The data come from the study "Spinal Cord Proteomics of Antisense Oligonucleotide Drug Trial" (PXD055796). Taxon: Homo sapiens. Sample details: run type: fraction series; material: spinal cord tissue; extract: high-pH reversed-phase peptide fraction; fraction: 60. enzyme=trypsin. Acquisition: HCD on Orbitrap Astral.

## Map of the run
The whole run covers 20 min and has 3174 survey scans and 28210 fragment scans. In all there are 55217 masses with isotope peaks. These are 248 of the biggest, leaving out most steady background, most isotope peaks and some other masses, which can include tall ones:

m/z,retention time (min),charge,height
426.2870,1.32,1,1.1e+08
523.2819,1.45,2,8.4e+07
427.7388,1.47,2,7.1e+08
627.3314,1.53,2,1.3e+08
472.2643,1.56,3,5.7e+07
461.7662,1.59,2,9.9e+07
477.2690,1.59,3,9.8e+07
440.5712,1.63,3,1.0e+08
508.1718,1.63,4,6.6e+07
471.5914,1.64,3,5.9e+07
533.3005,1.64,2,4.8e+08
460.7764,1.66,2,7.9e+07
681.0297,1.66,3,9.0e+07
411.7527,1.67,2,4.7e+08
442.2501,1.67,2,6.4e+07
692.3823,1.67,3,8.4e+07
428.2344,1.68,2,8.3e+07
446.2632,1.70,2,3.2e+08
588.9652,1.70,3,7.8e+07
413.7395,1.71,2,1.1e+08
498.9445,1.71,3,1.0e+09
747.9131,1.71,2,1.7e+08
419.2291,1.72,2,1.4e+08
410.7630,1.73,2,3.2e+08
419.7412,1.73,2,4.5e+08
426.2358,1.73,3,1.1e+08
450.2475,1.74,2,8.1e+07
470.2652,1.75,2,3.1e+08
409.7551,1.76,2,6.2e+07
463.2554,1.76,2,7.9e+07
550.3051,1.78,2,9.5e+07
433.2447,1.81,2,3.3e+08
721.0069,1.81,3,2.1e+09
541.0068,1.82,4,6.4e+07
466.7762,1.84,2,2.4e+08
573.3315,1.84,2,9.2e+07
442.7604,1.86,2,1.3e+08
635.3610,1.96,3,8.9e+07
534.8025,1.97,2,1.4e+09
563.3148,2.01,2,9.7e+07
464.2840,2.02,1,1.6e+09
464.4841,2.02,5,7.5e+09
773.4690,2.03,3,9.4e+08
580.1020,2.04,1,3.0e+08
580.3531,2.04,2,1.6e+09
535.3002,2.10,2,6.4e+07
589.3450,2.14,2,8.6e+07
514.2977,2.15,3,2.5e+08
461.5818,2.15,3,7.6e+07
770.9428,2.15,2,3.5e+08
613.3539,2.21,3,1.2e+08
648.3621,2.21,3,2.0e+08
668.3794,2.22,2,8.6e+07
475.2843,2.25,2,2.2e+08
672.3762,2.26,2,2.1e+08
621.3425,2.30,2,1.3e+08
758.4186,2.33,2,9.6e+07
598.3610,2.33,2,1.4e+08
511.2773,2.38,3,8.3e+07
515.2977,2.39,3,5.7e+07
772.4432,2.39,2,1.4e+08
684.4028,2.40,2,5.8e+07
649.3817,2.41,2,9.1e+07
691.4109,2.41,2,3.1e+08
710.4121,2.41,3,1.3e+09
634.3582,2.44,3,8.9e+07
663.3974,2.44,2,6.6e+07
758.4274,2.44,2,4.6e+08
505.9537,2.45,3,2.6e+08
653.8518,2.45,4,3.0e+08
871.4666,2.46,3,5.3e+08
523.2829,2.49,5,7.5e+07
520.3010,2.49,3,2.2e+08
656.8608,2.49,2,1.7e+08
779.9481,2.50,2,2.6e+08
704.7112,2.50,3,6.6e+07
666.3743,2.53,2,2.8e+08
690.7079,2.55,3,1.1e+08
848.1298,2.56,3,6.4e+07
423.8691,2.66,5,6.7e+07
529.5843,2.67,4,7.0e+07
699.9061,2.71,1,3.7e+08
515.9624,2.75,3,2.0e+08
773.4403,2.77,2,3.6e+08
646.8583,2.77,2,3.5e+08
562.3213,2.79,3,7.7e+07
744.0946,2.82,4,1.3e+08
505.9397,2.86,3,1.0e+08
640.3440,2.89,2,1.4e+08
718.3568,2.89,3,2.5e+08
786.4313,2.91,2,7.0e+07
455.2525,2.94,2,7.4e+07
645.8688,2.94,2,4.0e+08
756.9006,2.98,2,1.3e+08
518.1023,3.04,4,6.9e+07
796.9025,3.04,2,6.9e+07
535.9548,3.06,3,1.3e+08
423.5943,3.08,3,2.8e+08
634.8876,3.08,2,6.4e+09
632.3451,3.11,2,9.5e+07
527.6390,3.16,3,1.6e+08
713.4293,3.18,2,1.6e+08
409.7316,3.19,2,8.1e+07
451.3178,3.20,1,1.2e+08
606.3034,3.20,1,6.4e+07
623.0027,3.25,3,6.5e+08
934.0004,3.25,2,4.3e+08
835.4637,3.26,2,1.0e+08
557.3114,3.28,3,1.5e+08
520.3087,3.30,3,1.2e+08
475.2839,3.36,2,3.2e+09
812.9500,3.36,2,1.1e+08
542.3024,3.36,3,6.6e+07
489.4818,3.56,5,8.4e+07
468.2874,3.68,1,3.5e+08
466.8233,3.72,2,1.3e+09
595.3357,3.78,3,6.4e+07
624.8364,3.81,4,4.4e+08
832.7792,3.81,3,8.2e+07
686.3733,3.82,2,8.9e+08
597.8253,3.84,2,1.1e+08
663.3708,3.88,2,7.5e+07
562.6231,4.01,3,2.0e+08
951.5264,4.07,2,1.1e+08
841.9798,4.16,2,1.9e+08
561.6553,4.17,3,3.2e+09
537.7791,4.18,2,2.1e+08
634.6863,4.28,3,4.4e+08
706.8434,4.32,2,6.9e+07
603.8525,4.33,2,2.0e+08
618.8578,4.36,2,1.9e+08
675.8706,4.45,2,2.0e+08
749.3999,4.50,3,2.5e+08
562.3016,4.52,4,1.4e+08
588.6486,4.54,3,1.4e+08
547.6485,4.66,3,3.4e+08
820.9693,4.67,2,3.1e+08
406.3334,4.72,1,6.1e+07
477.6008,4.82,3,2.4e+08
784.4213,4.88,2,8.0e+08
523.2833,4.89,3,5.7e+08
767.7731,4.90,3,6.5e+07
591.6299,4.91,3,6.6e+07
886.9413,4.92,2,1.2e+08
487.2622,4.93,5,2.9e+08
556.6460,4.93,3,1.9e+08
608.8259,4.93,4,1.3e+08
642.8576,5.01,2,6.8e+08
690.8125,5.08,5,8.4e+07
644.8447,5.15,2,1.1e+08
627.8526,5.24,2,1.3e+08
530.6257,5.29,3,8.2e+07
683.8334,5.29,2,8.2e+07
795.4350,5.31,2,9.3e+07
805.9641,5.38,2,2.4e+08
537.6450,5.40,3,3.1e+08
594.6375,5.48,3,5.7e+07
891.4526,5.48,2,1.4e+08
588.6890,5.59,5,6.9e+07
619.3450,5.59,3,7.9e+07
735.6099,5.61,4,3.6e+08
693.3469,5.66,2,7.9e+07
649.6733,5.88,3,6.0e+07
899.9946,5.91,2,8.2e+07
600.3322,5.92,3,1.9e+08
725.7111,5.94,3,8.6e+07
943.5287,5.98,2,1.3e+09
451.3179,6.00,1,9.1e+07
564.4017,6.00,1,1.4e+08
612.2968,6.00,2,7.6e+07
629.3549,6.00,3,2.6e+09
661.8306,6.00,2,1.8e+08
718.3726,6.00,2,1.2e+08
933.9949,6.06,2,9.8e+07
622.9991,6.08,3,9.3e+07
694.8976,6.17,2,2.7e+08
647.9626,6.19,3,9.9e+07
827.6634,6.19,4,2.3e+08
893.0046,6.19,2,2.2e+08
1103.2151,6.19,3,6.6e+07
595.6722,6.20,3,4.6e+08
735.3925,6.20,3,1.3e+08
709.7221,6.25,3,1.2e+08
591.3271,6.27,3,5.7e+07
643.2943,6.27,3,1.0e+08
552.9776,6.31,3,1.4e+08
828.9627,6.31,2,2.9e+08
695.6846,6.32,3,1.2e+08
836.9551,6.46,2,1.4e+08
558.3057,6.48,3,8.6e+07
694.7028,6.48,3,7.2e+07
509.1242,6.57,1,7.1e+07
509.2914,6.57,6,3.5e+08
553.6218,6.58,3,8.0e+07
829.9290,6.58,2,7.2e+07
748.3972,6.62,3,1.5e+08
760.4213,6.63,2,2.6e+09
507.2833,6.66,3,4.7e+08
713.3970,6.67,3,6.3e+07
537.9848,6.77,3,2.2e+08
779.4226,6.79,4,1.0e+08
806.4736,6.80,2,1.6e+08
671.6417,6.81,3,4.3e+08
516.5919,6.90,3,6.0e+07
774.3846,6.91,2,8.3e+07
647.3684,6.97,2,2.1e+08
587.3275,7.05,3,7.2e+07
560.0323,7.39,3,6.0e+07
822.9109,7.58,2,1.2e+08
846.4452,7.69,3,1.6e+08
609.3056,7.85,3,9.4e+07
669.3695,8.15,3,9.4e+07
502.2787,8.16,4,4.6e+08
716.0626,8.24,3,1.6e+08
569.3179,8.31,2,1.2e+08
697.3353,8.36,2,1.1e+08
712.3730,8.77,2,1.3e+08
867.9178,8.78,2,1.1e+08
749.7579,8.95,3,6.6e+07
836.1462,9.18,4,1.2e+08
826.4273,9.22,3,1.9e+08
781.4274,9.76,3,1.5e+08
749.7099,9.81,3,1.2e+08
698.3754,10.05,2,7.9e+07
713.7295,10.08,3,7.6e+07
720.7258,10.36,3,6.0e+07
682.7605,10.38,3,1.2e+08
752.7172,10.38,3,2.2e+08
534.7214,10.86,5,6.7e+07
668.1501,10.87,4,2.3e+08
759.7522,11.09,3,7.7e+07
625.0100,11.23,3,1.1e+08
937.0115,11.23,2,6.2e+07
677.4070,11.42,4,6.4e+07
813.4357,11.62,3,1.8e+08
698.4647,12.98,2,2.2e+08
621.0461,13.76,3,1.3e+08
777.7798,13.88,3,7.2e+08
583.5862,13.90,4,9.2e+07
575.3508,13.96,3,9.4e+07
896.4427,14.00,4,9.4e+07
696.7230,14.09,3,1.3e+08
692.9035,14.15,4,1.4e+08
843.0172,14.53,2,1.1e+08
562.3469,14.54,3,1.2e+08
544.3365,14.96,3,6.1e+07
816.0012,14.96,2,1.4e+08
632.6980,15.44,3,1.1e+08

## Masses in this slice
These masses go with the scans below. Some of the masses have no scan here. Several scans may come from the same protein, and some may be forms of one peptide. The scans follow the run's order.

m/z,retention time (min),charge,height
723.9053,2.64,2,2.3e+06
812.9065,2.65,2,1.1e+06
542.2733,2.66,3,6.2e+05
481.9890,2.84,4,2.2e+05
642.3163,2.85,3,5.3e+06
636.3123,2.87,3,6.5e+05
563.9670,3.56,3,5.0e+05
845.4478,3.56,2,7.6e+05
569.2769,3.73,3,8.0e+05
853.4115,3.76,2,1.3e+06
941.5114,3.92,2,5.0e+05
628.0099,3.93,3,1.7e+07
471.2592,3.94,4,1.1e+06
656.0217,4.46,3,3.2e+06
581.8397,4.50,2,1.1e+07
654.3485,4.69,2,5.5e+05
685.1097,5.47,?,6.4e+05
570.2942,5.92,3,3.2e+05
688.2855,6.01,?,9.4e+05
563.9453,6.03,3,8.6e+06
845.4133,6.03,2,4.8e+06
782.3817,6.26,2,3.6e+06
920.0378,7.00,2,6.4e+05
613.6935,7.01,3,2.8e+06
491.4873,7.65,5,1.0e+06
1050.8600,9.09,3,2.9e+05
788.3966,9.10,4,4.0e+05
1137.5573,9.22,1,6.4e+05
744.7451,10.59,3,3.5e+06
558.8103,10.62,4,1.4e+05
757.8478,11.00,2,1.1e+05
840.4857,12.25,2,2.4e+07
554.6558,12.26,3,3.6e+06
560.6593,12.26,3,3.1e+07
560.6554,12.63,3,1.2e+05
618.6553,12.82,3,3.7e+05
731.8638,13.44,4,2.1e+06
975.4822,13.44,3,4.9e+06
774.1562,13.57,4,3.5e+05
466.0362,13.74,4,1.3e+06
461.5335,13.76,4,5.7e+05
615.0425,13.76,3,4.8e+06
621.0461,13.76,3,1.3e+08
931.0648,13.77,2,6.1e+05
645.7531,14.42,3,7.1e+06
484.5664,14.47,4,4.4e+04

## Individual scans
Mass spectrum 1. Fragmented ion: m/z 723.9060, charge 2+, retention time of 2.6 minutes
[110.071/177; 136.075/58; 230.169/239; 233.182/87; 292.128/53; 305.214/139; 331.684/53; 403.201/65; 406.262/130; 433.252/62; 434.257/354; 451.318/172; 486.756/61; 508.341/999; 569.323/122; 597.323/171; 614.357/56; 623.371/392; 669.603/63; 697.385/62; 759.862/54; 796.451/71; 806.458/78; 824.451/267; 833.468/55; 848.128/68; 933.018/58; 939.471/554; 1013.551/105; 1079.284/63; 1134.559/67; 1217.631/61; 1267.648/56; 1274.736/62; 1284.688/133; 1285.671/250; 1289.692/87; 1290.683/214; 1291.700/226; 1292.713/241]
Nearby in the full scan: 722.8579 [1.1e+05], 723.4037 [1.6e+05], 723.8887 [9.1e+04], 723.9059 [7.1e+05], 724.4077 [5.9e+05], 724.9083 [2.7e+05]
Peaks accounted for: Y immonium 136.075 | internal-YQ 292.128 | cleaved tag 305.214 | a1 406.262 | b1 434.257 | y1 451.318 | y2 508.341 | a2 569.323 | b2 597.323 | y3 623.371 | a3 697.385 | a4 796.451 | b4 824.451 | y5-NH3 833.468 | b5 939.471 | y6 1013.551
Suggested sequence: (tmtpro)-EYQVN(deam)GK(tmtpro)
Estimated confidence: very high, 98%
Could also be: n/a
From: Septin-9 (SEPTIN9, Q9UHD8) (or a close relative)

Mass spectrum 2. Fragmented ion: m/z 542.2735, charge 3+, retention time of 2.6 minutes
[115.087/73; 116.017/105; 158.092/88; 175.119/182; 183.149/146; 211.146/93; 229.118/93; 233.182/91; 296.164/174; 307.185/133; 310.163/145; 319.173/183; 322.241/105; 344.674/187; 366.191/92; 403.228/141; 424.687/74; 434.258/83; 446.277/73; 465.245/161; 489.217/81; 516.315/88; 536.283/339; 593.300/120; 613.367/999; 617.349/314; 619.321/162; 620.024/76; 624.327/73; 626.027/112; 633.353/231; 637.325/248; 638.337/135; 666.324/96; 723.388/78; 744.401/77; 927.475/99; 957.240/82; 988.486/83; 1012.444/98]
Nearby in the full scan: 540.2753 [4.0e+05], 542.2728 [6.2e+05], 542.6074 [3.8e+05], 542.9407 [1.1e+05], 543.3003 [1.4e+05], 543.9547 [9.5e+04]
Peaks accounted for: y1-NH3 158.092 | y1 175.119 | internal-PI-CO 183.149 | internal-PI 211.146 | internal-LD 229.118 | y5^2 307.185 | y3 403.228 | b1 465.245 | y4 516.315 | b2 536.283 | y5 613.367 | b3-H2O 619.321 | b3 637.325 | y8 988.486 | b6 1012.444
Suggested sequence: (tmtpro)-C(cam)ATC(cam)SQPILDR
Estimated confidence: very high, 99%
Could also be: n/a
From: Thyroid receptor-interacting protein 6 (TRIP6, Q15654)

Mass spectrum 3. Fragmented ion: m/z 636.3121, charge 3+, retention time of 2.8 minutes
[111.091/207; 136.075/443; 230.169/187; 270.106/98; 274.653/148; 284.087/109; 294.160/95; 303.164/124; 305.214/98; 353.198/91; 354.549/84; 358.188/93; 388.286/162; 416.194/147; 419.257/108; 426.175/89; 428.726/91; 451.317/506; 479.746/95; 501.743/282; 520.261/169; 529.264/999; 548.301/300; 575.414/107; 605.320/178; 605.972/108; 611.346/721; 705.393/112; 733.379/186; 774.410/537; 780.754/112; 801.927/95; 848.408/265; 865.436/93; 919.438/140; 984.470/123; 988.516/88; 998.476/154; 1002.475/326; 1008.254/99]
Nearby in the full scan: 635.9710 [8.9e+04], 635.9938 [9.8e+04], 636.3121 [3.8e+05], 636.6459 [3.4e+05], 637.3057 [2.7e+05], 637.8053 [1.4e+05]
Peaks accounted for: Y immonium 136.075 | internal-DAT(-h2o) 270.106 | cleaved tag 305.214 | b1 419.257 | y1 451.317 | b2 548.301 | b3 605.320 | y2 611.346 | b4 733.379 | y3 774.410 | b5 848.408 | b6 919.438 | b7-H2O 984.470 | b7 1002.475
Suggested sequence: (tmtpro)-NEGQDAT(-h2o)MYC(cam)K(tmtpro)
Estimated confidence: high, 90%
Could also be: n/a
From: Neuroplastin (NPTN, Q9Y639)

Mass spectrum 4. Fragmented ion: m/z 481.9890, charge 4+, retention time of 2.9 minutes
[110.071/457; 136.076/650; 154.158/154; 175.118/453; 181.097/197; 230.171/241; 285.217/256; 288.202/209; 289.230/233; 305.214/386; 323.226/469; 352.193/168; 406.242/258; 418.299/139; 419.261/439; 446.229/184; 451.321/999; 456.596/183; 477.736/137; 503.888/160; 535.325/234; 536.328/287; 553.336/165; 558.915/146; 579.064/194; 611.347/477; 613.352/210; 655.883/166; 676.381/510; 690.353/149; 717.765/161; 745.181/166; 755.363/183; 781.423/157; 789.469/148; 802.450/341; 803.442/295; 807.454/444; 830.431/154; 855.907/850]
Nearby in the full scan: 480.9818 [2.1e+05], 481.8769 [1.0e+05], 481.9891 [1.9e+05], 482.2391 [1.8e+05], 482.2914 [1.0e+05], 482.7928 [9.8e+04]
Relative to scan 3, the neutral mass is about 18.01 Da heavier. Recurring here: scan 3's b1, y1 and y2.
Peaks accounted for: Y immonium 136.076 | cleaved tag 305.214 | b1 419.261 | y1 451.321 | p-NH3^4 477.736 | y2 611.347
Suggested sequence: (tmtpro)-NEGQDATMYC(cam)K(tmtpro)
Estimated confidence: high, 90%
Could also be: n/a
From: Neuroplastin (NPTN, Q9Y639)

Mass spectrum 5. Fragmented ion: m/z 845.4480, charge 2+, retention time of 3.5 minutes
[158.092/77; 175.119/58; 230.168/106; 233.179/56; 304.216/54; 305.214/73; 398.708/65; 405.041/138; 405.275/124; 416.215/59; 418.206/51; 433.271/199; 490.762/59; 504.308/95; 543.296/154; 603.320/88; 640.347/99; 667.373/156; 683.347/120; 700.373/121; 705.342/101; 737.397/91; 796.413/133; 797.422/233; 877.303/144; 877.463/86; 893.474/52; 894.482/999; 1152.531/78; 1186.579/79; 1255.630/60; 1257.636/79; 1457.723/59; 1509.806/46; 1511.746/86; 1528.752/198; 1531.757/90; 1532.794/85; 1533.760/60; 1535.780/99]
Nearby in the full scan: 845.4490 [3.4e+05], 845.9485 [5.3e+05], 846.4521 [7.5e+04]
Peaks accounted for: y1-NH3 158.092 | y1 175.119 | cleaved tag 305.214 | a1 405.275 | b1 433.271 | b2 504.308 | y5 603.320 | b3 667.373 | y6-NH3 683.347 | y6 700.373 | b4 796.413 | y7 797.422 | y8-NH3 877.463 | b5 893.474 | y8 894.482 | y10 1186.579 | y11 1257.636
Suggested sequence: (tmtpro)-QAYEPPPPPAYR
Estimated confidence: very high, 99%
Could also be: n/a
From: Thyroid receptor-interacting protein 6 (TRIP6, Q15654)

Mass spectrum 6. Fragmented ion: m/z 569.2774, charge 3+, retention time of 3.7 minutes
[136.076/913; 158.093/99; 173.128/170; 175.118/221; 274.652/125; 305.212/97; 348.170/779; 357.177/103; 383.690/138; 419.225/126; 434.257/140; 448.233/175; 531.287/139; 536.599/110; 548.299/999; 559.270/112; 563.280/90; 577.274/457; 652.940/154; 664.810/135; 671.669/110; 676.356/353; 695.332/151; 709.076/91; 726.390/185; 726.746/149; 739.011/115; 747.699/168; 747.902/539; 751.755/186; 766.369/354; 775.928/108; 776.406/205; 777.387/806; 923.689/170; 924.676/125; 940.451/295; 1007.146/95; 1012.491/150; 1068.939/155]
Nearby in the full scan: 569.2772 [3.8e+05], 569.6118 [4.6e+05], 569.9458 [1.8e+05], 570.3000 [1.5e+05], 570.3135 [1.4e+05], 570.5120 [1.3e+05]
Peaks accounted for: Y immonium 136.076 | y1-NH3 158.093 | y1 175.118 | cleaved tag 305.212 | b1 434.257 | y3 448.233 | b2 548.299 | y4 577.274 | b3 695.332 | b4 766.369 | y6 777.387 | y7 940.451
Suggested sequence: (tmtpro)-ENM(ox)AYTVEC(cam)LR
Estimated confidence: very high, 99%
Could also be: n/a
From: Cytochrome b-c1 complex subunit 2, mitochondrial (UQCRC2, P22695)

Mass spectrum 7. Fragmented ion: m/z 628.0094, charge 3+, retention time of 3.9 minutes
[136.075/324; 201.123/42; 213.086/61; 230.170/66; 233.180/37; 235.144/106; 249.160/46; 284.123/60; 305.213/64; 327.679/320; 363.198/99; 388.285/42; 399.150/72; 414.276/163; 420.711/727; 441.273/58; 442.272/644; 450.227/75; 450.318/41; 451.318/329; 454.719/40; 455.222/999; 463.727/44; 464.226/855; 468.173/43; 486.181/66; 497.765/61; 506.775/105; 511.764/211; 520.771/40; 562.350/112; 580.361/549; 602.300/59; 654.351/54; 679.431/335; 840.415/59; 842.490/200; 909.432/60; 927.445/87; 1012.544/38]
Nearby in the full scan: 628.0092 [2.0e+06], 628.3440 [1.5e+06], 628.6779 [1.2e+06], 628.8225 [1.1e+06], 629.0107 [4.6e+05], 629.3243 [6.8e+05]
Peaks accounted for: Y immonium 136.075 | internal-SL 201.123 | internal-PD 213.086 | internal-PDA 284.123 | cleaved tag 305.213 | b3^2 327.679 | b4^2 363.198 | internal-PDAD 399.150 | a1 414.276 | b5^2 420.711 | b1 442.272 | y1 451.318 | b6-H2O^2 455.222 | b6^2 464.226 | internal-PDADS 486.181 | b7-H2O^2 511.764 | b7^2 520.771 | y2-H2O 562.350 | y2 580.361 | b8^2 602.300 | b3 654.351 | y3 679.431 | b5 840.415 | y4 842.490 | b6-H2O 909.432 | b6 927.445
Suggested sequence: (tmtpro)-HPDADSLYVEK(tmtpro)
Estimated confidence: very high, 99%
Could also be: n/a
From: Tyrosine--tRNA ligase, cytoplasmic (YARS1, P54577)

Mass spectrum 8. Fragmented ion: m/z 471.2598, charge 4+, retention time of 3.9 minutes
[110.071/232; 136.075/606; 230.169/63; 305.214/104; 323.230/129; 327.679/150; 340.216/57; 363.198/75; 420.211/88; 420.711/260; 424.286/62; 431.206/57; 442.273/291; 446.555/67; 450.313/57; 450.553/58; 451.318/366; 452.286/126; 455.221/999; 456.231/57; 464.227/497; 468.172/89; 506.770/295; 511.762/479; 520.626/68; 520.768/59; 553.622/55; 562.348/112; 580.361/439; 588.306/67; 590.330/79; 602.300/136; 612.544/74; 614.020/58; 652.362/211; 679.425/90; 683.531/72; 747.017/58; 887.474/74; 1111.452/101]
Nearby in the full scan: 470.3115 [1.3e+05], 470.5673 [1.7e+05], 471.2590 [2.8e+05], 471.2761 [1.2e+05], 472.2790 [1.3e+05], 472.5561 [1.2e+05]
The same neutral mass as scan 7, at another charge and at about the same time. The peaks in common include scan 7's b4^2, b5^2, b6^2, b7^2, b8^2, y1, y2 and y3.
Peaks accounted for: H immonium 110.071 | Y immonium 136.075 | cleaved tag 305.214 | b3^2 327.679 | y3^2 340.216 | b4^2 363.198 | b5^2 420.711 | b1 442.273 | y1 451.318 | b6-H2O^2 455.221 | b6^2 464.227 | b7-H2O^2 511.762 | b7^2 520.768 | y2-H2O 562.348 | y2 580.361 | b8^2 602.300 | y3 679.425
Suggested sequence: (tmtpro)-HPDADSLYVEK(tmtpro)
Estimated confidence: very high, 99%
Could also be: n/a
From: Tyrosine--tRNA ligase, cytoplasmic (YARS1, P54577)

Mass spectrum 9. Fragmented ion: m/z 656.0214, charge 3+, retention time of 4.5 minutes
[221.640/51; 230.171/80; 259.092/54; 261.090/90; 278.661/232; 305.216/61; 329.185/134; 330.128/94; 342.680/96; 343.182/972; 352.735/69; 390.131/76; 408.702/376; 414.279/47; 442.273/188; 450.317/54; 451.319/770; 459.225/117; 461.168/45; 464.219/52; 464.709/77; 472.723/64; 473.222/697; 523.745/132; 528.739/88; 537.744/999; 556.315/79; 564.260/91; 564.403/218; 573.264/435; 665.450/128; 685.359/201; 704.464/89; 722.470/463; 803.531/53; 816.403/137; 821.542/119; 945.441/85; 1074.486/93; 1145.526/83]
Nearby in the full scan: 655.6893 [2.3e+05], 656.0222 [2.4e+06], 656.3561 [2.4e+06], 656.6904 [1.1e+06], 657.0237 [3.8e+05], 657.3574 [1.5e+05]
Peaks accounted for: b1^2 221.640 | internal-EE 259.092 | internal-EM 261.090 | b2^2 278.661 | cleaved tag 305.216 | internal-EEA 330.128 | b3^2 343.182 | y4-H2O^2 352.735 | internal-EME 390.131 | b4^2 408.702 | a1 414.279 | b1 442.273 | y1 451.319 | internal-MEEA 461.168 | b5-H2O^2 464.219 | b5-NH3^2 464.709 | b5^2 473.222 | b6-H2O^2 528.739 | b6^2 537.744 | b2 556.315 | b7-H2O^2 564.260 | y2 564.403 | b7^2 573.264 | y3 665.450 | b3 685.359 | y4-H2O 704.464 | y4 722.470 | y5-H2O 803.531 | b4 816.403 | y5 821.542 | b5 945.441 | b6 1074.486 | b7 1145.526
Suggested sequence: (tmtpro)-HNEMEEAVGTIK(tmtpro)
Estimated confidence: very high, 99%
Could also be: n/a
From: Serine/threonine-protein kinase MRCK beta (CDC42BPB, Q9Y5S2)

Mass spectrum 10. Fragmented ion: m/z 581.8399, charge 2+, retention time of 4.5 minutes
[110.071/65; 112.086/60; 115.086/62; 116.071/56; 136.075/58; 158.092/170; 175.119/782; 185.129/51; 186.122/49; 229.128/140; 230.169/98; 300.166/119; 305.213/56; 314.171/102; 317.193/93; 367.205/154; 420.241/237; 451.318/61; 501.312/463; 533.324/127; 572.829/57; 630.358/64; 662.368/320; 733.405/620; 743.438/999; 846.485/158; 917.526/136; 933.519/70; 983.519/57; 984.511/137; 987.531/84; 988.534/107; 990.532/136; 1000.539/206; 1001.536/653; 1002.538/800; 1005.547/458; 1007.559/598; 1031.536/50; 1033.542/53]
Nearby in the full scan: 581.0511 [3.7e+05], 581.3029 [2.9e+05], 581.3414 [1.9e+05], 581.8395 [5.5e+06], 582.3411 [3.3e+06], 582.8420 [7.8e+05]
Peaks accounted for: R-NH3 immonium 112.086 | y1-NH3 158.092 | y1 175.119 | internal-AI 185.129 | y2-NH3 229.128 | y3-NH3 300.166 | cleaved tag 305.213 | internal-LEA 314.171 | y3 317.193 | b1 420.241 | y5 501.312 | b2 533.324 | p-H2O^2 572.829 | y6 630.358 | b3 662.368 | b4 733.405 | y7 743.438 | b5 846.485 | b6 917.526
Suggested sequence: (tmtpro)-DLEAIAAR
Estimated confidence: very high, 99%
Could also be: n/a
From: Spectrin beta chain, non-erythrocytic 2 (SPTBN2, O15020)

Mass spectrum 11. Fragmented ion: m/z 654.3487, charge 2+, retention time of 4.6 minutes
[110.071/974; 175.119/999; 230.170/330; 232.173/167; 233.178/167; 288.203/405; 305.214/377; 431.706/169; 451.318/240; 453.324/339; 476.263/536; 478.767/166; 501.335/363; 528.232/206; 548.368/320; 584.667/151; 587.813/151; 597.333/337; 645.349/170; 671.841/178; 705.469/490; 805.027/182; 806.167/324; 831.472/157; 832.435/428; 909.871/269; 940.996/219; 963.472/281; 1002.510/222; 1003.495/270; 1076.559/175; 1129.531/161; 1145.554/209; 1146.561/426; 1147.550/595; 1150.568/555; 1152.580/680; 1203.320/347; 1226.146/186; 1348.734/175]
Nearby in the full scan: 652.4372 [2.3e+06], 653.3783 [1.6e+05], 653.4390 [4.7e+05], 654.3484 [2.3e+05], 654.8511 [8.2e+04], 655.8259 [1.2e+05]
Peaks accounted for: y1 175.119 | cleaved tag 305.214 | y4 476.263 | b2 501.335 | p-H2O^2 645.349 | b5 832.435 | b6 963.472 | b7 1076.559
Suggested sequence: (tmtpro)-PVSEDMLGR
Estimated confidence: very high, 99%
Could also be: n/a
From: V-type proton ATPase subunit B, brain isoform (ATP6V1B2, P21281) (or a close relative)

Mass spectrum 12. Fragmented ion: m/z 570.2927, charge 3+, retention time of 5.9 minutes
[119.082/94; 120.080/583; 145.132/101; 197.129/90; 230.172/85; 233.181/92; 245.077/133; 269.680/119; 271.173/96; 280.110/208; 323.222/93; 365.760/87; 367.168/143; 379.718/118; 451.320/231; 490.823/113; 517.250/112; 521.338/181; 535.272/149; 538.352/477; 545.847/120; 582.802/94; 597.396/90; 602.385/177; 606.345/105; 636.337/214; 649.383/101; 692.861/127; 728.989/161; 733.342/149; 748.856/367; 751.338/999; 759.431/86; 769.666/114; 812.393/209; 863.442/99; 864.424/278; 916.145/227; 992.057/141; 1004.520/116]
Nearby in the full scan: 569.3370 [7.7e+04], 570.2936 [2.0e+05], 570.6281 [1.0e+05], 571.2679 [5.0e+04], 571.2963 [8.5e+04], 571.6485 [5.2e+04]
Peaks accounted for: F immonium 120.080 | y2^2 269.680 | y1 451.320 | b2-H2O 517.250 | b2 535.272 | y2 538.352 | b4-H2O 733.342 | b4 751.338 | b5 864.424
Suggested sequence: (tmtpro)-DDTDIC(cam)FSK(tmtpro)
Estimated confidence: very high, 98%
Could also be: n/a
From: Ras-specific guanine nucleotide-releasing factor 2 (RASGRF2, O14827)

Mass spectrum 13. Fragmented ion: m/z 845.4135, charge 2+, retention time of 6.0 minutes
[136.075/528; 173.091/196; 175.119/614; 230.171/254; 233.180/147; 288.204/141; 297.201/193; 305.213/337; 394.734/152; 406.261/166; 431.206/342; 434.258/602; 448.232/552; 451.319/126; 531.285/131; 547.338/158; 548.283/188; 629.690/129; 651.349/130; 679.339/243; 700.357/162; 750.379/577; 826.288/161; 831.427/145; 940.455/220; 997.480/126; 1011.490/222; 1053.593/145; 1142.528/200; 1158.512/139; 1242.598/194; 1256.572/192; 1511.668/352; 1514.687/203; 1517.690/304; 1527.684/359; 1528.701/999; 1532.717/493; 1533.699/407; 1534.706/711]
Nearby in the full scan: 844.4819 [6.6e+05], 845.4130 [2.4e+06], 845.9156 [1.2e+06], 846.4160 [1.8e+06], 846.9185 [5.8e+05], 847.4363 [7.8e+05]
Relative to scan 6, the neutral mass is about 16.00 Da lighter. The peaks in common include scan 6's b1, y1, y3 and y7. Moved by the same mass: scan 6's b3 to 679.339, b4 to 750.379.
Peaks accounted for: Y immonium 136.075 | y1 175.119 | y2 288.204 | cleaved tag 305.213 | a1 406.261 | y3-NH3 431.206 | b1 434.258 | y3 448.232 | a3 651.349 | b3 679.339 | b4 750.379 | y7 940.455 | y8 1011.490 | y9 1142.528 | b8 1242.598 | y10 1256.572
Suggested sequence: (tmtpro)-ENMAYTVEC(cam)LR
Estimated confidence: very high, 99%
Could also be: n/a
From: Cytochrome b-c1 complex subunit 2, mitochondrial (UQCRC2, P22695)

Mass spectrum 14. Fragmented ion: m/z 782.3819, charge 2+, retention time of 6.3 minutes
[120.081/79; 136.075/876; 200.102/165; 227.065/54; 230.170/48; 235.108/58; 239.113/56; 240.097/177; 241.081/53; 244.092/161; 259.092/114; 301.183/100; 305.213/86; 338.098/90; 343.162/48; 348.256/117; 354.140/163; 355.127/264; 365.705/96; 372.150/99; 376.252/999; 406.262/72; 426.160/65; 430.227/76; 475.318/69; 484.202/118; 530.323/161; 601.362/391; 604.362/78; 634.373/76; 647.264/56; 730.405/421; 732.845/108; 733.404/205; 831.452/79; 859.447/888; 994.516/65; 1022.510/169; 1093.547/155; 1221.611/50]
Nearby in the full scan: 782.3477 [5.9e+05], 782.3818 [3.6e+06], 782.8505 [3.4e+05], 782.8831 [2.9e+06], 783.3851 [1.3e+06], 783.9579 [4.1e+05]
Peaks accounted for: no ion series assigned
Suggested sequence: unassigned

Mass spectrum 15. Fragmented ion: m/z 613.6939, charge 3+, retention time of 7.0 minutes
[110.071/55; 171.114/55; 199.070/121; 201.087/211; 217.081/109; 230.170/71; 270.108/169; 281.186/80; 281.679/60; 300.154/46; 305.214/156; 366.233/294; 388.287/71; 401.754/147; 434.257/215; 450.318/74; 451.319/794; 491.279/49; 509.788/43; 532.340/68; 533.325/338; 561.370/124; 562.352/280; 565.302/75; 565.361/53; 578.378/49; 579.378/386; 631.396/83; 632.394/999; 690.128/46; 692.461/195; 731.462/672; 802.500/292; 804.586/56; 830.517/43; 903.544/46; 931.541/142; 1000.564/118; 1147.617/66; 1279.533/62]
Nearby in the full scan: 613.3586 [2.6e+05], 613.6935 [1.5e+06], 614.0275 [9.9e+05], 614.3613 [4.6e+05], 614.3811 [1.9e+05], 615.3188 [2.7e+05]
Peaks accounted for: internal-VA 171.114 | internal-ES-H2O 199.070 | internal-AE 201.087 | internal-ES 217.081 | y2-NH3^2 281.679 | internal-VAE 300.154 | cleaved tag 305.214 | b1 434.257 | y1 451.319 | b2 533.325 | y2-H2O 561.370 | y2-NH3 562.352 | y2 579.378 | b3 632.394 | y3 692.461 | b4 731.462 | b5 802.500 | a6 903.544 | b6 931.541 | b7-H2O 1000.564 | b8 1147.617
Suggested sequence: (tmtpro)-EVVVAESELQK(tmtpro)
Estimated confidence: very high, 99%
Could also be: n/a
From: Protein DPCD (DPCD, Q9BVM2)

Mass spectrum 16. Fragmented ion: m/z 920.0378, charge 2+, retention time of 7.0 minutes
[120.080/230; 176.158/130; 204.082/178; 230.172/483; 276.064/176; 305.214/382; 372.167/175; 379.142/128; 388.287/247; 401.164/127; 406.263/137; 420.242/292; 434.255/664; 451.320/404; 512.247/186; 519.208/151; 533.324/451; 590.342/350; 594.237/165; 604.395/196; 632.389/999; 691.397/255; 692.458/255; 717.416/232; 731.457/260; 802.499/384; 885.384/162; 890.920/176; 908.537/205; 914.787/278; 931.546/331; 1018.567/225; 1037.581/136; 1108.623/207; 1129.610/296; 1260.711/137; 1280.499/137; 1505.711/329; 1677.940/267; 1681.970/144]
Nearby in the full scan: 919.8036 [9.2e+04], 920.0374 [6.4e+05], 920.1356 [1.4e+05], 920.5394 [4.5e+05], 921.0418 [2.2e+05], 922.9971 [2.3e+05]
Same neutral mass as scan 15, at another charge and at about the same time. Shared peaks include scan 15's b1, b2, b3, b4, b5, b6, y1 and y3.
Peaks accounted for: cleaved tag 305.214 | a1 406.263 | b1 434.255 | y1 451.320 | b2 533.324 | a3 604.395 | b3 632.389 | y3 692.458 | b4 731.457 | b5 802.499 | y5 908.537 | b6 931.546 | b7 1018.567 | y6 1037.581 | y7 1108.623 | b8-H2O 1129.610 | b9 1260.711
Suggested sequence: (tmtpro)-EVVVAESELQK(tmtpro)
Estimated confidence: very high, 99%
Could also be: n/a
From: Protein DPCD (DPCD, Q9BVM2)

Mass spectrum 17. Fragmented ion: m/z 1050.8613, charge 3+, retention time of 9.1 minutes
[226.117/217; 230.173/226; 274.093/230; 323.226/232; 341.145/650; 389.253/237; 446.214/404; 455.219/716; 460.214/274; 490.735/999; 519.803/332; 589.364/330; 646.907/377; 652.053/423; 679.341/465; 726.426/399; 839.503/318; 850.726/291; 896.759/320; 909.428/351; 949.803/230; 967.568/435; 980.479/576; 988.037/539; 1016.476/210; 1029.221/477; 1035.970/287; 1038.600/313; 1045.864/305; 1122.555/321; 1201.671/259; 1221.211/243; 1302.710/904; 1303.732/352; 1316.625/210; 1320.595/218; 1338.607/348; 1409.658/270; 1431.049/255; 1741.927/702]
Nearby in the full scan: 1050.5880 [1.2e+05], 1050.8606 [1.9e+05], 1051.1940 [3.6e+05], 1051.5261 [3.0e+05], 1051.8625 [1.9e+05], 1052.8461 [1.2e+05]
Peaks accounted for: internal-PQ 226.117 | internal-PQD 341.145 | y3 389.253 | y9^2 519.803 | y5 589.364 | b3 679.341 | y6 726.426 | y7 839.503 | b5 909.428 | y8 967.568 | b6 980.479 | y9 1038.600 | b8 1122.555 | y10 1201.671 | y11 1302.710 | b22-NH3^2 1316.625 | b10-H2O 1320.595 | b10 1338.607 | b11 1409.658 | y15 1741.927
Suggested sequence: (tmtpro)-QMDTEAAASEAPQDVTYAQLHSLTLR
Estimated confidence: very high, 99%
Could also be: n/a
From: Leukocyte immunoglobulin-like receptor subfamily B member 1 (LILRB1, Q8NHL6)

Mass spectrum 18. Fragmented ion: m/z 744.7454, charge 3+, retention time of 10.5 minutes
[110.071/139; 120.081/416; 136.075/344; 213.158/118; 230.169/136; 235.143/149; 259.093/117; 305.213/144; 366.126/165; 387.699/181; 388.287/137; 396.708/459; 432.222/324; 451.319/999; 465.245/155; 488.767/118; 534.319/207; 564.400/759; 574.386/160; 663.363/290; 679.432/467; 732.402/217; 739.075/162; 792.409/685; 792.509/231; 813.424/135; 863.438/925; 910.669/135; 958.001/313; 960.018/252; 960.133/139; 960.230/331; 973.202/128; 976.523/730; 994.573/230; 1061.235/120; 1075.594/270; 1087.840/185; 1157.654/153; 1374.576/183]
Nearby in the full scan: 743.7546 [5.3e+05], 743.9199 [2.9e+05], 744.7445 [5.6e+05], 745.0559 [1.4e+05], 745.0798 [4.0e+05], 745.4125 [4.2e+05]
Peaks accounted for: Y immonium 136.075 | internal-IV 213.158 | internal-EE 259.093 | cleaved tag 305.213 | internal-YSD 366.126 | y1 451.319 | b3 534.319 | y2 564.400 | b4 663.363 | y3 679.432 | p-NH3^3 739.075 | b5 792.409 | y4 792.509 | b6 863.438 | b7 976.523 | y6 994.573 | b8 1075.594 | y7 1157.654
Suggested sequence: (tmtpro)-AGTEEAIVYSDIDLK(tmtpro)
Estimated confidence: very high, 99%
Could also be: n/a
From: Omega-amidase NIT2 (NIT2, Q9NQR4)

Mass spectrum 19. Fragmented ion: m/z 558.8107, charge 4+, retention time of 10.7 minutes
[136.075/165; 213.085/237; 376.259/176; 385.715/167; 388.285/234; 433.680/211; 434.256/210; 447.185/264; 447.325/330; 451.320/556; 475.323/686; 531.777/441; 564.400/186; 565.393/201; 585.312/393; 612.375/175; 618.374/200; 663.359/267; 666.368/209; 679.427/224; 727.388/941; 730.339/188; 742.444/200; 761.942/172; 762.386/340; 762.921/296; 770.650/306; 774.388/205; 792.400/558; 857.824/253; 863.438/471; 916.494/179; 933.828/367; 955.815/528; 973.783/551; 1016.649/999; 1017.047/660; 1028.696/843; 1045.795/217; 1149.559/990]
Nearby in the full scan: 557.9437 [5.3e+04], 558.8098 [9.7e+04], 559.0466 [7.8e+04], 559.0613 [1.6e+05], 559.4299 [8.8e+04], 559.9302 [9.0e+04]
The same neutral mass as scan 18, at another charge and at about the same time. The peaks in common include scan 18's b4, b5, b6, y1, y2 and y3.
Peaks accounted for: Y immonium 136.075 | y1 451.320 | y2 564.400 | b4 663.359 | y3 679.427 | b5-H2O 774.388 | b5 792.400 | b6 863.438
Suggested sequence: (tmtpro)-AGTEEAIVYSDIDLK(tmtpro)
Estimated confidence: very high, 99%
Could also be: n/a
From: Omega-amidase NIT2 (NIT2, Q9NQR4)

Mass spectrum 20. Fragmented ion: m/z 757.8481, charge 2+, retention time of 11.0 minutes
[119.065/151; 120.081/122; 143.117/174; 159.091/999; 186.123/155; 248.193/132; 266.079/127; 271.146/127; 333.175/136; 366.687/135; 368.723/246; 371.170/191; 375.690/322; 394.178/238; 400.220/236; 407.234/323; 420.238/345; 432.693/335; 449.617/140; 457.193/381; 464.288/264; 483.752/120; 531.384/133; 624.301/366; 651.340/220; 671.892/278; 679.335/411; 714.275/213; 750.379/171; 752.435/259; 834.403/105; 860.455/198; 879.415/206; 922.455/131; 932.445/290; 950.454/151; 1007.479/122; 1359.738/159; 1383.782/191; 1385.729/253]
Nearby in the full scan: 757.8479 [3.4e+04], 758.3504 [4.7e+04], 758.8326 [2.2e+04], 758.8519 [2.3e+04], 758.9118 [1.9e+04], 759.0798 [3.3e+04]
Peaks accounted for: W immonium 159.091 | y2 266.079 | b1 420.238 | a4 651.340 | b4 679.335 | b5 750.379 | b6 879.415 | a7 922.455 | b7-H2O 932.445 | b7 950.454
Suggested sequence: (tmtpro)-DAGMAEAWLC(cam)S
Estimated confidence: very high, 99%
Could also be: n/a
From: Spectrin beta chain, non-erythrocytic 2 (SPTBN2, O15020)

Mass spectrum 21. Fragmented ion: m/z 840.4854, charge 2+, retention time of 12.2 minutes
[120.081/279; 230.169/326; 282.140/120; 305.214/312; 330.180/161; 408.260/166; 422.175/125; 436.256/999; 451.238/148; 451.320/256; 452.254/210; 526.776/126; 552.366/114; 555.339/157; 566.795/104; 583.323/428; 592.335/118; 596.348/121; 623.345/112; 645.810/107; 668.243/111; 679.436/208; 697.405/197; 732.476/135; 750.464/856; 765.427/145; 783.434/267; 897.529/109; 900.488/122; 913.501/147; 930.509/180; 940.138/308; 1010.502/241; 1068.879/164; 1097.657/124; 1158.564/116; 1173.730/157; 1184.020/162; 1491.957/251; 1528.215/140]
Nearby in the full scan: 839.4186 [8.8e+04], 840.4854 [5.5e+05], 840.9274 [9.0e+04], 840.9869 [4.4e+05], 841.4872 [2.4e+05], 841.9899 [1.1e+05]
Peaks accounted for: F immonium 120.081 | cleaved tag 305.214 | a1 408.260 | b1 436.256 | y1 451.320 | y2 552.366 | b2 583.323 | y4 750.464 | b4-H2O 765.427 | b4 783.434 | y5 897.529 | b5 930.509 | y7 1097.657
Suggested sequence: (tmtpro)-MFLSFPTTK(tmtpro)
Estimated confidence: very high, 99%
Could also be: n/a
From: Hemoglobin subunit alpha (HBA1, P69905) (or a close relative)

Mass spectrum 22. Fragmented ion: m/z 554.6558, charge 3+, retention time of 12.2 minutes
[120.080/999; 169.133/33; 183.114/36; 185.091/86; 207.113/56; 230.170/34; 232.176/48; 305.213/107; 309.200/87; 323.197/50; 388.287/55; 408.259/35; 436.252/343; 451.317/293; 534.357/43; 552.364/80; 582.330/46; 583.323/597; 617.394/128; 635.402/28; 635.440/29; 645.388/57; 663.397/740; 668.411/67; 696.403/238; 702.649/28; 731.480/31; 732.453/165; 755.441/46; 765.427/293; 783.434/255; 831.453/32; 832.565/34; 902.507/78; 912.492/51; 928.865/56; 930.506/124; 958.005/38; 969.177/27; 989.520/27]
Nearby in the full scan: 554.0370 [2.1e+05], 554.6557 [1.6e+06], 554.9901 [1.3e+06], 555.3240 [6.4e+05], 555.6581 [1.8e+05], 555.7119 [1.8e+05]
Compared with scan 21, the neutral mass is about 18.01 Da lighter. Recurring here: that scan's b1, b2, b4, b5, y1 and y2. Shifted by that mass: that scan's y4 to 732.453.
Peaks accounted for: F immonium 120.080 | internal-T(-h2o)T 185.091 | cleaved tag 305.213 | y3-H2O^2 309.200 | a1 408.259 | b1 436.252 | y1 451.317 | y2-H2O 534.357 | y2 552.364 | b2 583.323 | y3-H2O 617.394 | y3 635.402 | a3 668.411 | b3 696.403 | y4 732.453 | a4 755.441 | b4-H2O 765.427 | b4 783.434 | a5 902.507 | b5-H2O 912.492 | b5 930.506
Suggested sequence: (tmtpro)-MFLSFPT(-h2o)TK(tmtpro)
Estimated confidence: moderate, 75%
Could also be: (tmtpro)-MFLSFPTT(-h2o)K(tmtpro) [very low, 10%]
Positional isomers that this scan does not fully resolve.
From: Hemoglobin subunit alpha (HBA1, P69905) (or a close relative)

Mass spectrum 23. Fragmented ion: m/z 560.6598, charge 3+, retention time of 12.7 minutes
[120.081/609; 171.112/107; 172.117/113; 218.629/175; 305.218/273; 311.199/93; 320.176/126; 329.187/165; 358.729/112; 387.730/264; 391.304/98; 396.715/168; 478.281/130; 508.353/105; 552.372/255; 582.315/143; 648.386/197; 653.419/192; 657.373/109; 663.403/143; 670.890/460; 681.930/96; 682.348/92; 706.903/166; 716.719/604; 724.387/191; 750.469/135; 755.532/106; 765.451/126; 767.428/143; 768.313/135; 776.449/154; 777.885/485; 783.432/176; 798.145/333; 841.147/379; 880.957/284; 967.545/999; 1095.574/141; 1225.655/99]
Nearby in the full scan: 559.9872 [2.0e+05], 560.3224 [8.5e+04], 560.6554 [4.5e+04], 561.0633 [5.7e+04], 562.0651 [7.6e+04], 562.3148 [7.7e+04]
The same neutral mass as scan 21, at another charge. Recurring here: that scan's b4, y2 and y4.
Peaks accounted for: F immonium 120.081 | y2 552.372 | y3 653.419 | y4 750.469 | b4 783.432 | y6-NH3 967.545
Suggested sequence: (tmtpro)-MFLSFPTTK(tmtpro)
Estimated confidence: very high, 98%
Could also be: n/a
From: Hemoglobin subunit alpha (HBA1, P69905) (or a close relative)

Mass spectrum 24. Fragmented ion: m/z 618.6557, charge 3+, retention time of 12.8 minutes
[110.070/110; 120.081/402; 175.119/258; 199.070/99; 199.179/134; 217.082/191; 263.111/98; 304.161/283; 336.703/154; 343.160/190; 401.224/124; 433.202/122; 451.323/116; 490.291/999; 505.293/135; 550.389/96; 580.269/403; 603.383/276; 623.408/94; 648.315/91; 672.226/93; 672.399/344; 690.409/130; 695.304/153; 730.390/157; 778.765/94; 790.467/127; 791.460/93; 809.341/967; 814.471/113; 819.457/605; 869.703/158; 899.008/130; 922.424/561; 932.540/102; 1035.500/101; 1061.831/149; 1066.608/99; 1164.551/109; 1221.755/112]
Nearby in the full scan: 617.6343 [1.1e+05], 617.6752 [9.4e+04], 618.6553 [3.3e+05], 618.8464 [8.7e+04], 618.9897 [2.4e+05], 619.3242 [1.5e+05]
Peaks accounted for: F immonium 120.081 | y1 175.119 | internal-SE-H2O 199.070 | internal-SE 217.082 | y2 304.161 | internal-LND 343.160 | y3 433.202 | b2 490.291 | y4 580.269 | b3 603.383 | b4-H2O 672.399 | b4 690.409 | y5 695.304 | a5 791.460 | y6 809.341 | b5 819.457 | y7 922.424 | b6 932.540 | y8 1035.500 | y9 1164.551
Suggested sequence: (tmtpro)-GQLSELLNDFEER
Estimated confidence: very high, 99%
Could also be: n/a
From: Capping protein-inhibiting regulator of actin dynamics (CRACD, Q6ZU35)

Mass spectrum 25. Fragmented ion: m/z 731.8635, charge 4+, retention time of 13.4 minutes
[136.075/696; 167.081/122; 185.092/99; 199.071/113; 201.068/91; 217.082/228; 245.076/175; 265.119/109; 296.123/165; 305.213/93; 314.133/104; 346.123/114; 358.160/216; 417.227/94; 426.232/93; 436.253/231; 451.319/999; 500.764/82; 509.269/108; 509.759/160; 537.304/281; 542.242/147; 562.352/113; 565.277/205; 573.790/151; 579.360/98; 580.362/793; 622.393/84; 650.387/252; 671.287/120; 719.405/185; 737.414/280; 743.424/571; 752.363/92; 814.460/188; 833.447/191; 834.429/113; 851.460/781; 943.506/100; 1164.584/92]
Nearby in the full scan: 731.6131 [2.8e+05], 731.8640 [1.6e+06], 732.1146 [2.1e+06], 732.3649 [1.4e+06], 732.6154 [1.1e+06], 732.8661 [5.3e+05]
Peaks accounted for: Y immonium 136.075 | internal-PS-H2O 167.081 | internal-PS 185.092 | internal-SE-H2O 199.071 | internal-SE 217.082 | internal-DE 245.076 | internal-PSE-H2O 296.123 | cleaved tag 305.213 | internal-PSE 314.133 | internal-SEE 346.123 | internal-ELD 358.160 | b1 436.253 | y1 451.319 | b2 537.304 | internal-PSELD 542.242 | y2-H2O 562.352 | y2 580.362 | a3 622.393 | b3 650.387 | internal-PSELDE 671.287 | b4-H2O 719.405 | b4 737.414 | y3 743.424 | y4 814.460 | b5-H2O 833.447 | b5-NH3 834.429 | b5 851.460 | y5 943.506 | b8 1164.584
Suggested sequence: (tmtpro)-MTLSNPSELDELMSEEAYEK(tmtpro)
Estimated confidence: very high, 99%
Could also be: n/a
From: Glycine cleavage system H protein, mitochondrial (GCSH, P23434)

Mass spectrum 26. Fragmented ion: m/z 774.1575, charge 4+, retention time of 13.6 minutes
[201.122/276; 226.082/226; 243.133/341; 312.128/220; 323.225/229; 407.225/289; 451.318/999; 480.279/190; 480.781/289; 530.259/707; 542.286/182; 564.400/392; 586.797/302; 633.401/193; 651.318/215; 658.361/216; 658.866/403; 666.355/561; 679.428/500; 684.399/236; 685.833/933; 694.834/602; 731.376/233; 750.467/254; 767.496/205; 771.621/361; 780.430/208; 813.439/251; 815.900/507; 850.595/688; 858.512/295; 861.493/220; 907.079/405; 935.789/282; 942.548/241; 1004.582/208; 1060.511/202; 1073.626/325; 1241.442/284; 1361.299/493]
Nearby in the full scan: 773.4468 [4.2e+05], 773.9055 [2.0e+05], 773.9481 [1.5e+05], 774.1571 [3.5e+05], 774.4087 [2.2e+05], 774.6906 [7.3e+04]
Peaks accounted for: internal-SL 201.122 | internal-EL 243.133 | b4^2 407.225 | y1 451.318 | b6^2 530.259 | y2 564.400 | b7^2 586.797 | b8^2 651.318 | y3 679.428 | b3 684.399 | b9-H2O^2 685.833 | b9^2 694.834 | y4 750.467 | b4 813.439 | b11^2 815.900 | y5-NH3 861.493
Suggested sequence: (tmtpro)-HELEMDLESLEAANQSLQADLK(tmtpro) with an M+1 precursor
Estimated confidence: very high, 98%
Could also be: n/a
From: Unconventional myosin-XVIIIa (MYO18A, Q92614)

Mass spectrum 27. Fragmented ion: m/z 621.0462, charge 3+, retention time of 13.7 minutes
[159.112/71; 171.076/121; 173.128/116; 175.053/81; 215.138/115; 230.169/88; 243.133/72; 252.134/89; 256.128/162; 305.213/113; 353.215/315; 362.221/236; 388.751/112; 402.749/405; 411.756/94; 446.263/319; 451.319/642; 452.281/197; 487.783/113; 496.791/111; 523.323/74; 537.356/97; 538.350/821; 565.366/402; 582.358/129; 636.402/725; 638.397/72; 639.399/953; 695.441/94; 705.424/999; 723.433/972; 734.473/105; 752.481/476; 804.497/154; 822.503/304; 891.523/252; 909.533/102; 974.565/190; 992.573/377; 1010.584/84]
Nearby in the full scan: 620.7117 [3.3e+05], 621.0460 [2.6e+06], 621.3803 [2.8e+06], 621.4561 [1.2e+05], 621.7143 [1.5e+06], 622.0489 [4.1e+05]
Peaks accounted for: internal-LT 215.138 | cleaved tag 305.213 | y1 451.319 | b1 452.281 | y2 538.350 | b2 565.366 | b3 636.402 | y3 639.399 | a4 695.441 | y11^2 705.424 | b4 723.433 | y4-H2O 734.473 | y4 752.481 | b5-H2O 804.497 | b5 822.503 | b6-H2O 891.523 | b6 909.533 | b7-H2O 992.573 | b7 1010.584
Suggested sequence: (tmtpro)-FLASVSTVLTSK(tmtpro)
Estimated confidence: very high, 99%
Could also be: n/a
From: Hemoglobin subunit alpha (HBA1, P69905) (or a close relative)

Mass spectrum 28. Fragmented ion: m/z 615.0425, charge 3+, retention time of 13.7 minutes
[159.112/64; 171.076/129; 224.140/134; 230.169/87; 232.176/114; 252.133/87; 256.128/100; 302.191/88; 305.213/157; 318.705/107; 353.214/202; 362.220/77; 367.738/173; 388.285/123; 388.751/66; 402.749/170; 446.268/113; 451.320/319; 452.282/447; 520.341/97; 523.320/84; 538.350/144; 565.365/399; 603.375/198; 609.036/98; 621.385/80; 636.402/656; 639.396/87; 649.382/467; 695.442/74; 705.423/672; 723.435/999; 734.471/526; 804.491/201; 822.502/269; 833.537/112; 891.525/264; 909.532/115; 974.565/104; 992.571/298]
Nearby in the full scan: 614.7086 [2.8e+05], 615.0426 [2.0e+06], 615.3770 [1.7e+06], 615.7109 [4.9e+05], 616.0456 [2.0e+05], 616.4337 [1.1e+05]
Peaks accounted for: no ion series assigned
Suggested sequence: none found

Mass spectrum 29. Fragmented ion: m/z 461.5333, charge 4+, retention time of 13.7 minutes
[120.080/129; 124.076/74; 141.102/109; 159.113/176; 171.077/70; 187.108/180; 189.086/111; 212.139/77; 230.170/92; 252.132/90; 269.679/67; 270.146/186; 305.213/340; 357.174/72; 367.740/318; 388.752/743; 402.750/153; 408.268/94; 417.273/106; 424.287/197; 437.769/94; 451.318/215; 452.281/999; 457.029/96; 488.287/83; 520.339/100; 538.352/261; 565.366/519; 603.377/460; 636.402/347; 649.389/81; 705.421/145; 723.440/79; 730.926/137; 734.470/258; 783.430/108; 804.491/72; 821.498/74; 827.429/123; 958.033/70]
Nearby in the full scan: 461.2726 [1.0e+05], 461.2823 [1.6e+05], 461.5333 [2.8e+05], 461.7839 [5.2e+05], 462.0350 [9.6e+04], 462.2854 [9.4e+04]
Compared with scan 27, the neutral mass is about 18.01 Da lighter. The peaks in common include that scan's b1, b2, b3, b4, y1 and y2. Shifted by that mass: scan 27's y4 to 734.470.
Peaks accounted for: F immonium 120.080 | internal-SV-CO 159.113 | internal-T(-h2o)S 171.077 | internal-SV 187.108 | internal-ST 189.086 | y2^2 269.679 | cleaved tag 305.213 | y4^2 367.740 | y5-H2O^2 408.268 | y5^2 417.273 | a1 424.287 | y1 451.318 | b1 452.281 | p-H2O^4 457.029 | y2-H2O 520.339 | y2 538.352 | b2 565.366 | y3-H2O 603.377 | b3 636.402 | b4-H2O 705.421 | b4 723.440 | y4 734.470 | b5-H2O 804.491
Suggested sequence: (tmtpro)-FLASVSTVLT(-h2o)SK(tmtpro)
Estimated confidence: high, 85%
Could also be: n/a
From: Hemoglobin subunit alpha (HBA1, P69905) (or a close relative)

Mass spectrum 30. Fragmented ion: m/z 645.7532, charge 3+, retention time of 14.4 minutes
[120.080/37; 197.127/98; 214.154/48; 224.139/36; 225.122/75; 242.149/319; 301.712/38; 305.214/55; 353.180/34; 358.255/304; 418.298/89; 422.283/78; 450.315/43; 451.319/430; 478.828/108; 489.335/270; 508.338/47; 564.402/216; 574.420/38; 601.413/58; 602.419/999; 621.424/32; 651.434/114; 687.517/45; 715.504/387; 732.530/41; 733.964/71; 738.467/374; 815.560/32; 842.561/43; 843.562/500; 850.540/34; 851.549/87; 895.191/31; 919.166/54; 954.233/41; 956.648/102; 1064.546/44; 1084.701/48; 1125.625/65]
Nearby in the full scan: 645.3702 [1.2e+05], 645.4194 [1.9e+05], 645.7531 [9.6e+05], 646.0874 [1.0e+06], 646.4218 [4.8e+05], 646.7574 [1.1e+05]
Peaks accounted for: internal-IQ-CO 214.154 | internal-IQ 242.149 | cleaved tag 305.214 | b1 418.298 | y1 451.319 | b2 489.335 | y2 564.402 | a3 574.420 | b3 602.419 | y3 651.434 | b4 715.504 | y4 738.467 | a5 815.560 | b5 843.562 | y5 851.549 | b6 956.648 | b7 1084.701
Suggested sequence: (tmtpro)-LALIQLQISSIK(tmtpro)
Estimated confidence: very high, 99%
Could also be: n/a
From: Omega-amidase NIT2 (NIT2, Q9NQR4)

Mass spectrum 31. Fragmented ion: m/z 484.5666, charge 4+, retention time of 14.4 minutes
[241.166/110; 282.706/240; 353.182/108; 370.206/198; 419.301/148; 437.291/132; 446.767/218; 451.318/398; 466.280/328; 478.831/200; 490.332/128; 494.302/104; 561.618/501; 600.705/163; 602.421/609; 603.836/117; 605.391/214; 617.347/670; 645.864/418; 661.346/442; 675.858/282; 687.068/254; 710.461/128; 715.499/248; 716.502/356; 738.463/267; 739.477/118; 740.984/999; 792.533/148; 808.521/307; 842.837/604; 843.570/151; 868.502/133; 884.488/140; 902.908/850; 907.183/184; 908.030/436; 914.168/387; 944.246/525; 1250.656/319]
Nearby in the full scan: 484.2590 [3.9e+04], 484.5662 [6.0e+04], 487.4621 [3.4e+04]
The same neutral mass as scan 30, in a different charge state and at about the same time. Recurring here: that scan's b3, b4, b5, y1 and y4.
Peaks accounted for: y2^2 282.706 | y1 451.318 | b3 602.421 | b4 715.499 | y4 738.463 | b5 843.570
Suggested sequence: (tmtpro)-LALIQLQISSIK(tmtpro)
Estimated confidence: very high, 99%
Could also be: n/a
From: Omega-amidase NIT2 (NIT2, Q9NQR4)

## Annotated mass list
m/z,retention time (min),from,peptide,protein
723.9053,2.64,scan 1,(tmtpro)-EYQVN(deam)GK(tmtpro),SEPTIN9 (or a close relative)
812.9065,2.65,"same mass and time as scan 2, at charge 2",(tmtpro)-C(cam)ATC(cam)SQPILDR,TRIP6
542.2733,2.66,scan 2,(tmtpro)-C(cam)ATC(cam)SQPILDR,TRIP6
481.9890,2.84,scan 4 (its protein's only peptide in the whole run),(tmtpro)-NEGQDATMYC(cam)K(tmtpro),NPTN (rests on one peptide)
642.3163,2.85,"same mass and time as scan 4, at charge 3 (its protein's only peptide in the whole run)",(tmtpro)-NEGQDATMYC(cam)K(tmtpro),NPTN (rests on one peptide)
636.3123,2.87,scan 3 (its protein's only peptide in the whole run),(tmtpro)-NEGQDAT(-h2o)MYC(cam)K(tmtpro),NPTN (rests on one peptide)
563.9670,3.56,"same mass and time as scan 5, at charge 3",(tmtpro)-QAYEPPPPPAYR,TRIP6
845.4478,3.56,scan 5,(tmtpro)-QAYEPPPPPAYR,TRIP6
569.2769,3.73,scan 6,(tmtpro)-ENM(ox)AYTVEC(cam)LR,UQCRC2
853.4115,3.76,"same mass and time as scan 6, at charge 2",(tmtpro)-ENM(ox)AYTVEC(cam)LR,UQCRC2
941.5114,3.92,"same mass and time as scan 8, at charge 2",(tmtpro)-HPDADSLYVEK(tmtpro),YARS1
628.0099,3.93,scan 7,(tmtpro)-HPDADSLYVEK(tmtpro),YARS1
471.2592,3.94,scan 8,(tmtpro)-HPDADSLYVEK(tmtpro),YARS1
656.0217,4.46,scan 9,(tmtpro)-HNEMEEAVGTIK(tmtpro),CDC42BPB
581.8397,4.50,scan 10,(tmtpro)-DLEAIAAR,SPTBN2
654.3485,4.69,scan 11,(tmtpro)-PVSEDMLGR,ATP6V1B2 (or a close relative)
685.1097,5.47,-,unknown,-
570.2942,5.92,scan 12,(tmtpro)-DDTDIC(cam)FSK(tmtpro),RASGRF2
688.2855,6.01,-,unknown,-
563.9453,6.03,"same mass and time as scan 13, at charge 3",(tmtpro)-ENMAYTVEC(cam)LR,UQCRC2
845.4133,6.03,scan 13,(tmtpro)-ENMAYTVEC(cam)LR,UQCRC2
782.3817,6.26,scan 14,unknown,-
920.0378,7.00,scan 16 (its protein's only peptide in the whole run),(tmtpro)-EVVVAESELQK(tmtpro),DPCD (rests on one peptide)
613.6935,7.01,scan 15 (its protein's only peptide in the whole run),(tmtpro)-EVVVAESELQK(tmtpro),DPCD (rests on one peptide)
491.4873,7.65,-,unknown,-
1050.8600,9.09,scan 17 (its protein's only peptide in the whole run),(tmtpro)-QMDTEAAASEAPQDVTYAQLHSLTLR,LILRB1 (rests on one peptide)
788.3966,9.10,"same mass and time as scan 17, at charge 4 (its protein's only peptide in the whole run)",(tmtpro)-QMDTEAAASEAPQDVTYAQLHSLTLR,LILRB1 (rests on one peptide)
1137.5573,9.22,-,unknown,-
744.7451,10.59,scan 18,(tmtpro)-AGTEEAIVYSDIDLK(tmtpro),NIT2
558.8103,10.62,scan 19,(tmtpro)-AGTEEAIVYSDIDLK(tmtpro),NIT2
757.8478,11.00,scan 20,(tmtpro)-DAGMAEAWLC(cam)S,SPTBN2
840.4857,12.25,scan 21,(tmtpro)-MFLSFPTTK(tmtpro),HBA1 (or a close relative)
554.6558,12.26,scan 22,(tmtpro)-MFLSFPT(-h2o)TK(tmtpro) (site uncertain),HBA1 (or a close relative)
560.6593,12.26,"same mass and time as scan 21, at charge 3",(tmtpro)-MFLSFPTTK(tmtpro),HBA1 (or a close relative)
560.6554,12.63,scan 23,(tmtpro)-MFLSFPTTK(tmtpro),HBA1 (or a close relative)
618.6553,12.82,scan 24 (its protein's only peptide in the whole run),(tmtpro)-GQLSELLNDFEER,CRACD (rests on one peptide)
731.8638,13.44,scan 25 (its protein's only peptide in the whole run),(tmtpro)-MTLSNPSELDELMSEEAYEK(tmtpro),GCSH (rests on one peptide)
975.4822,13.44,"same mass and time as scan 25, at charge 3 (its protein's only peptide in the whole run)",(tmtpro)-MTLSNPSELDELMSEEAYEK(tmtpro),GCSH (rests on one peptide)
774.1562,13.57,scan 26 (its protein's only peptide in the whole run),(tmtpro)-HELEMDLESLEAANQSLQADLK(tmtpro) with an M+1 precursor,MYO18A (rests on one peptide)
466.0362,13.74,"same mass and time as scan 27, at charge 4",(tmtpro)-FLASVSTVLTSK(tmtpro),HBA1 (or a close relative)
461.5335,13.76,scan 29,(tmtpro)-FLASVSTVLT(-h2o)SK(tmtpro),HBA1 (or a close relative)
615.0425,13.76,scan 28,unknown,-
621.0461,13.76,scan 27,(tmtpro)-FLASVSTVLTSK(tmtpro),HBA1 (or a close relative)
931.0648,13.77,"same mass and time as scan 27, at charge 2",(tmtpro)-FLASVSTVLTSK(tmtpro),HBA1 (or a close relative)
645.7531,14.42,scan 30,(tmtpro)-LALIQLQISSIK(tmtpro),NIT2
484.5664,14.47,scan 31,(tmtpro)-LALIQLQISSIK(tmtpro),NIT2

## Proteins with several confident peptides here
- Scans 2 and 5: 2 peptides of Thyroid receptor-interacting protein 6 (TRIP6, Q15654). These scans cover residues 121-132 and 339-349 of its 476 residues.
- Scans 10 and 20: 2 peptides of Spectrin beta chain, non-erythrocytic 2 (SPTBN2, O15020). These scans cover residues 1007-1014 and 2021-2031 of its 2390 residues.
- Scans 18, 19, 30 and 31: 2 peptides of Omega-amidase NIT2 (NIT2, Q9NQR4). These scans cover residues 6-17 and 235-249 of its 276 residues.
- Scans 21, 22, 23, 27 and 29: 2 peptides of Hemoglobin subunit alpha (HBA1, P69905). These scans cover residues 33-41 and 129-140 of its 142 residues.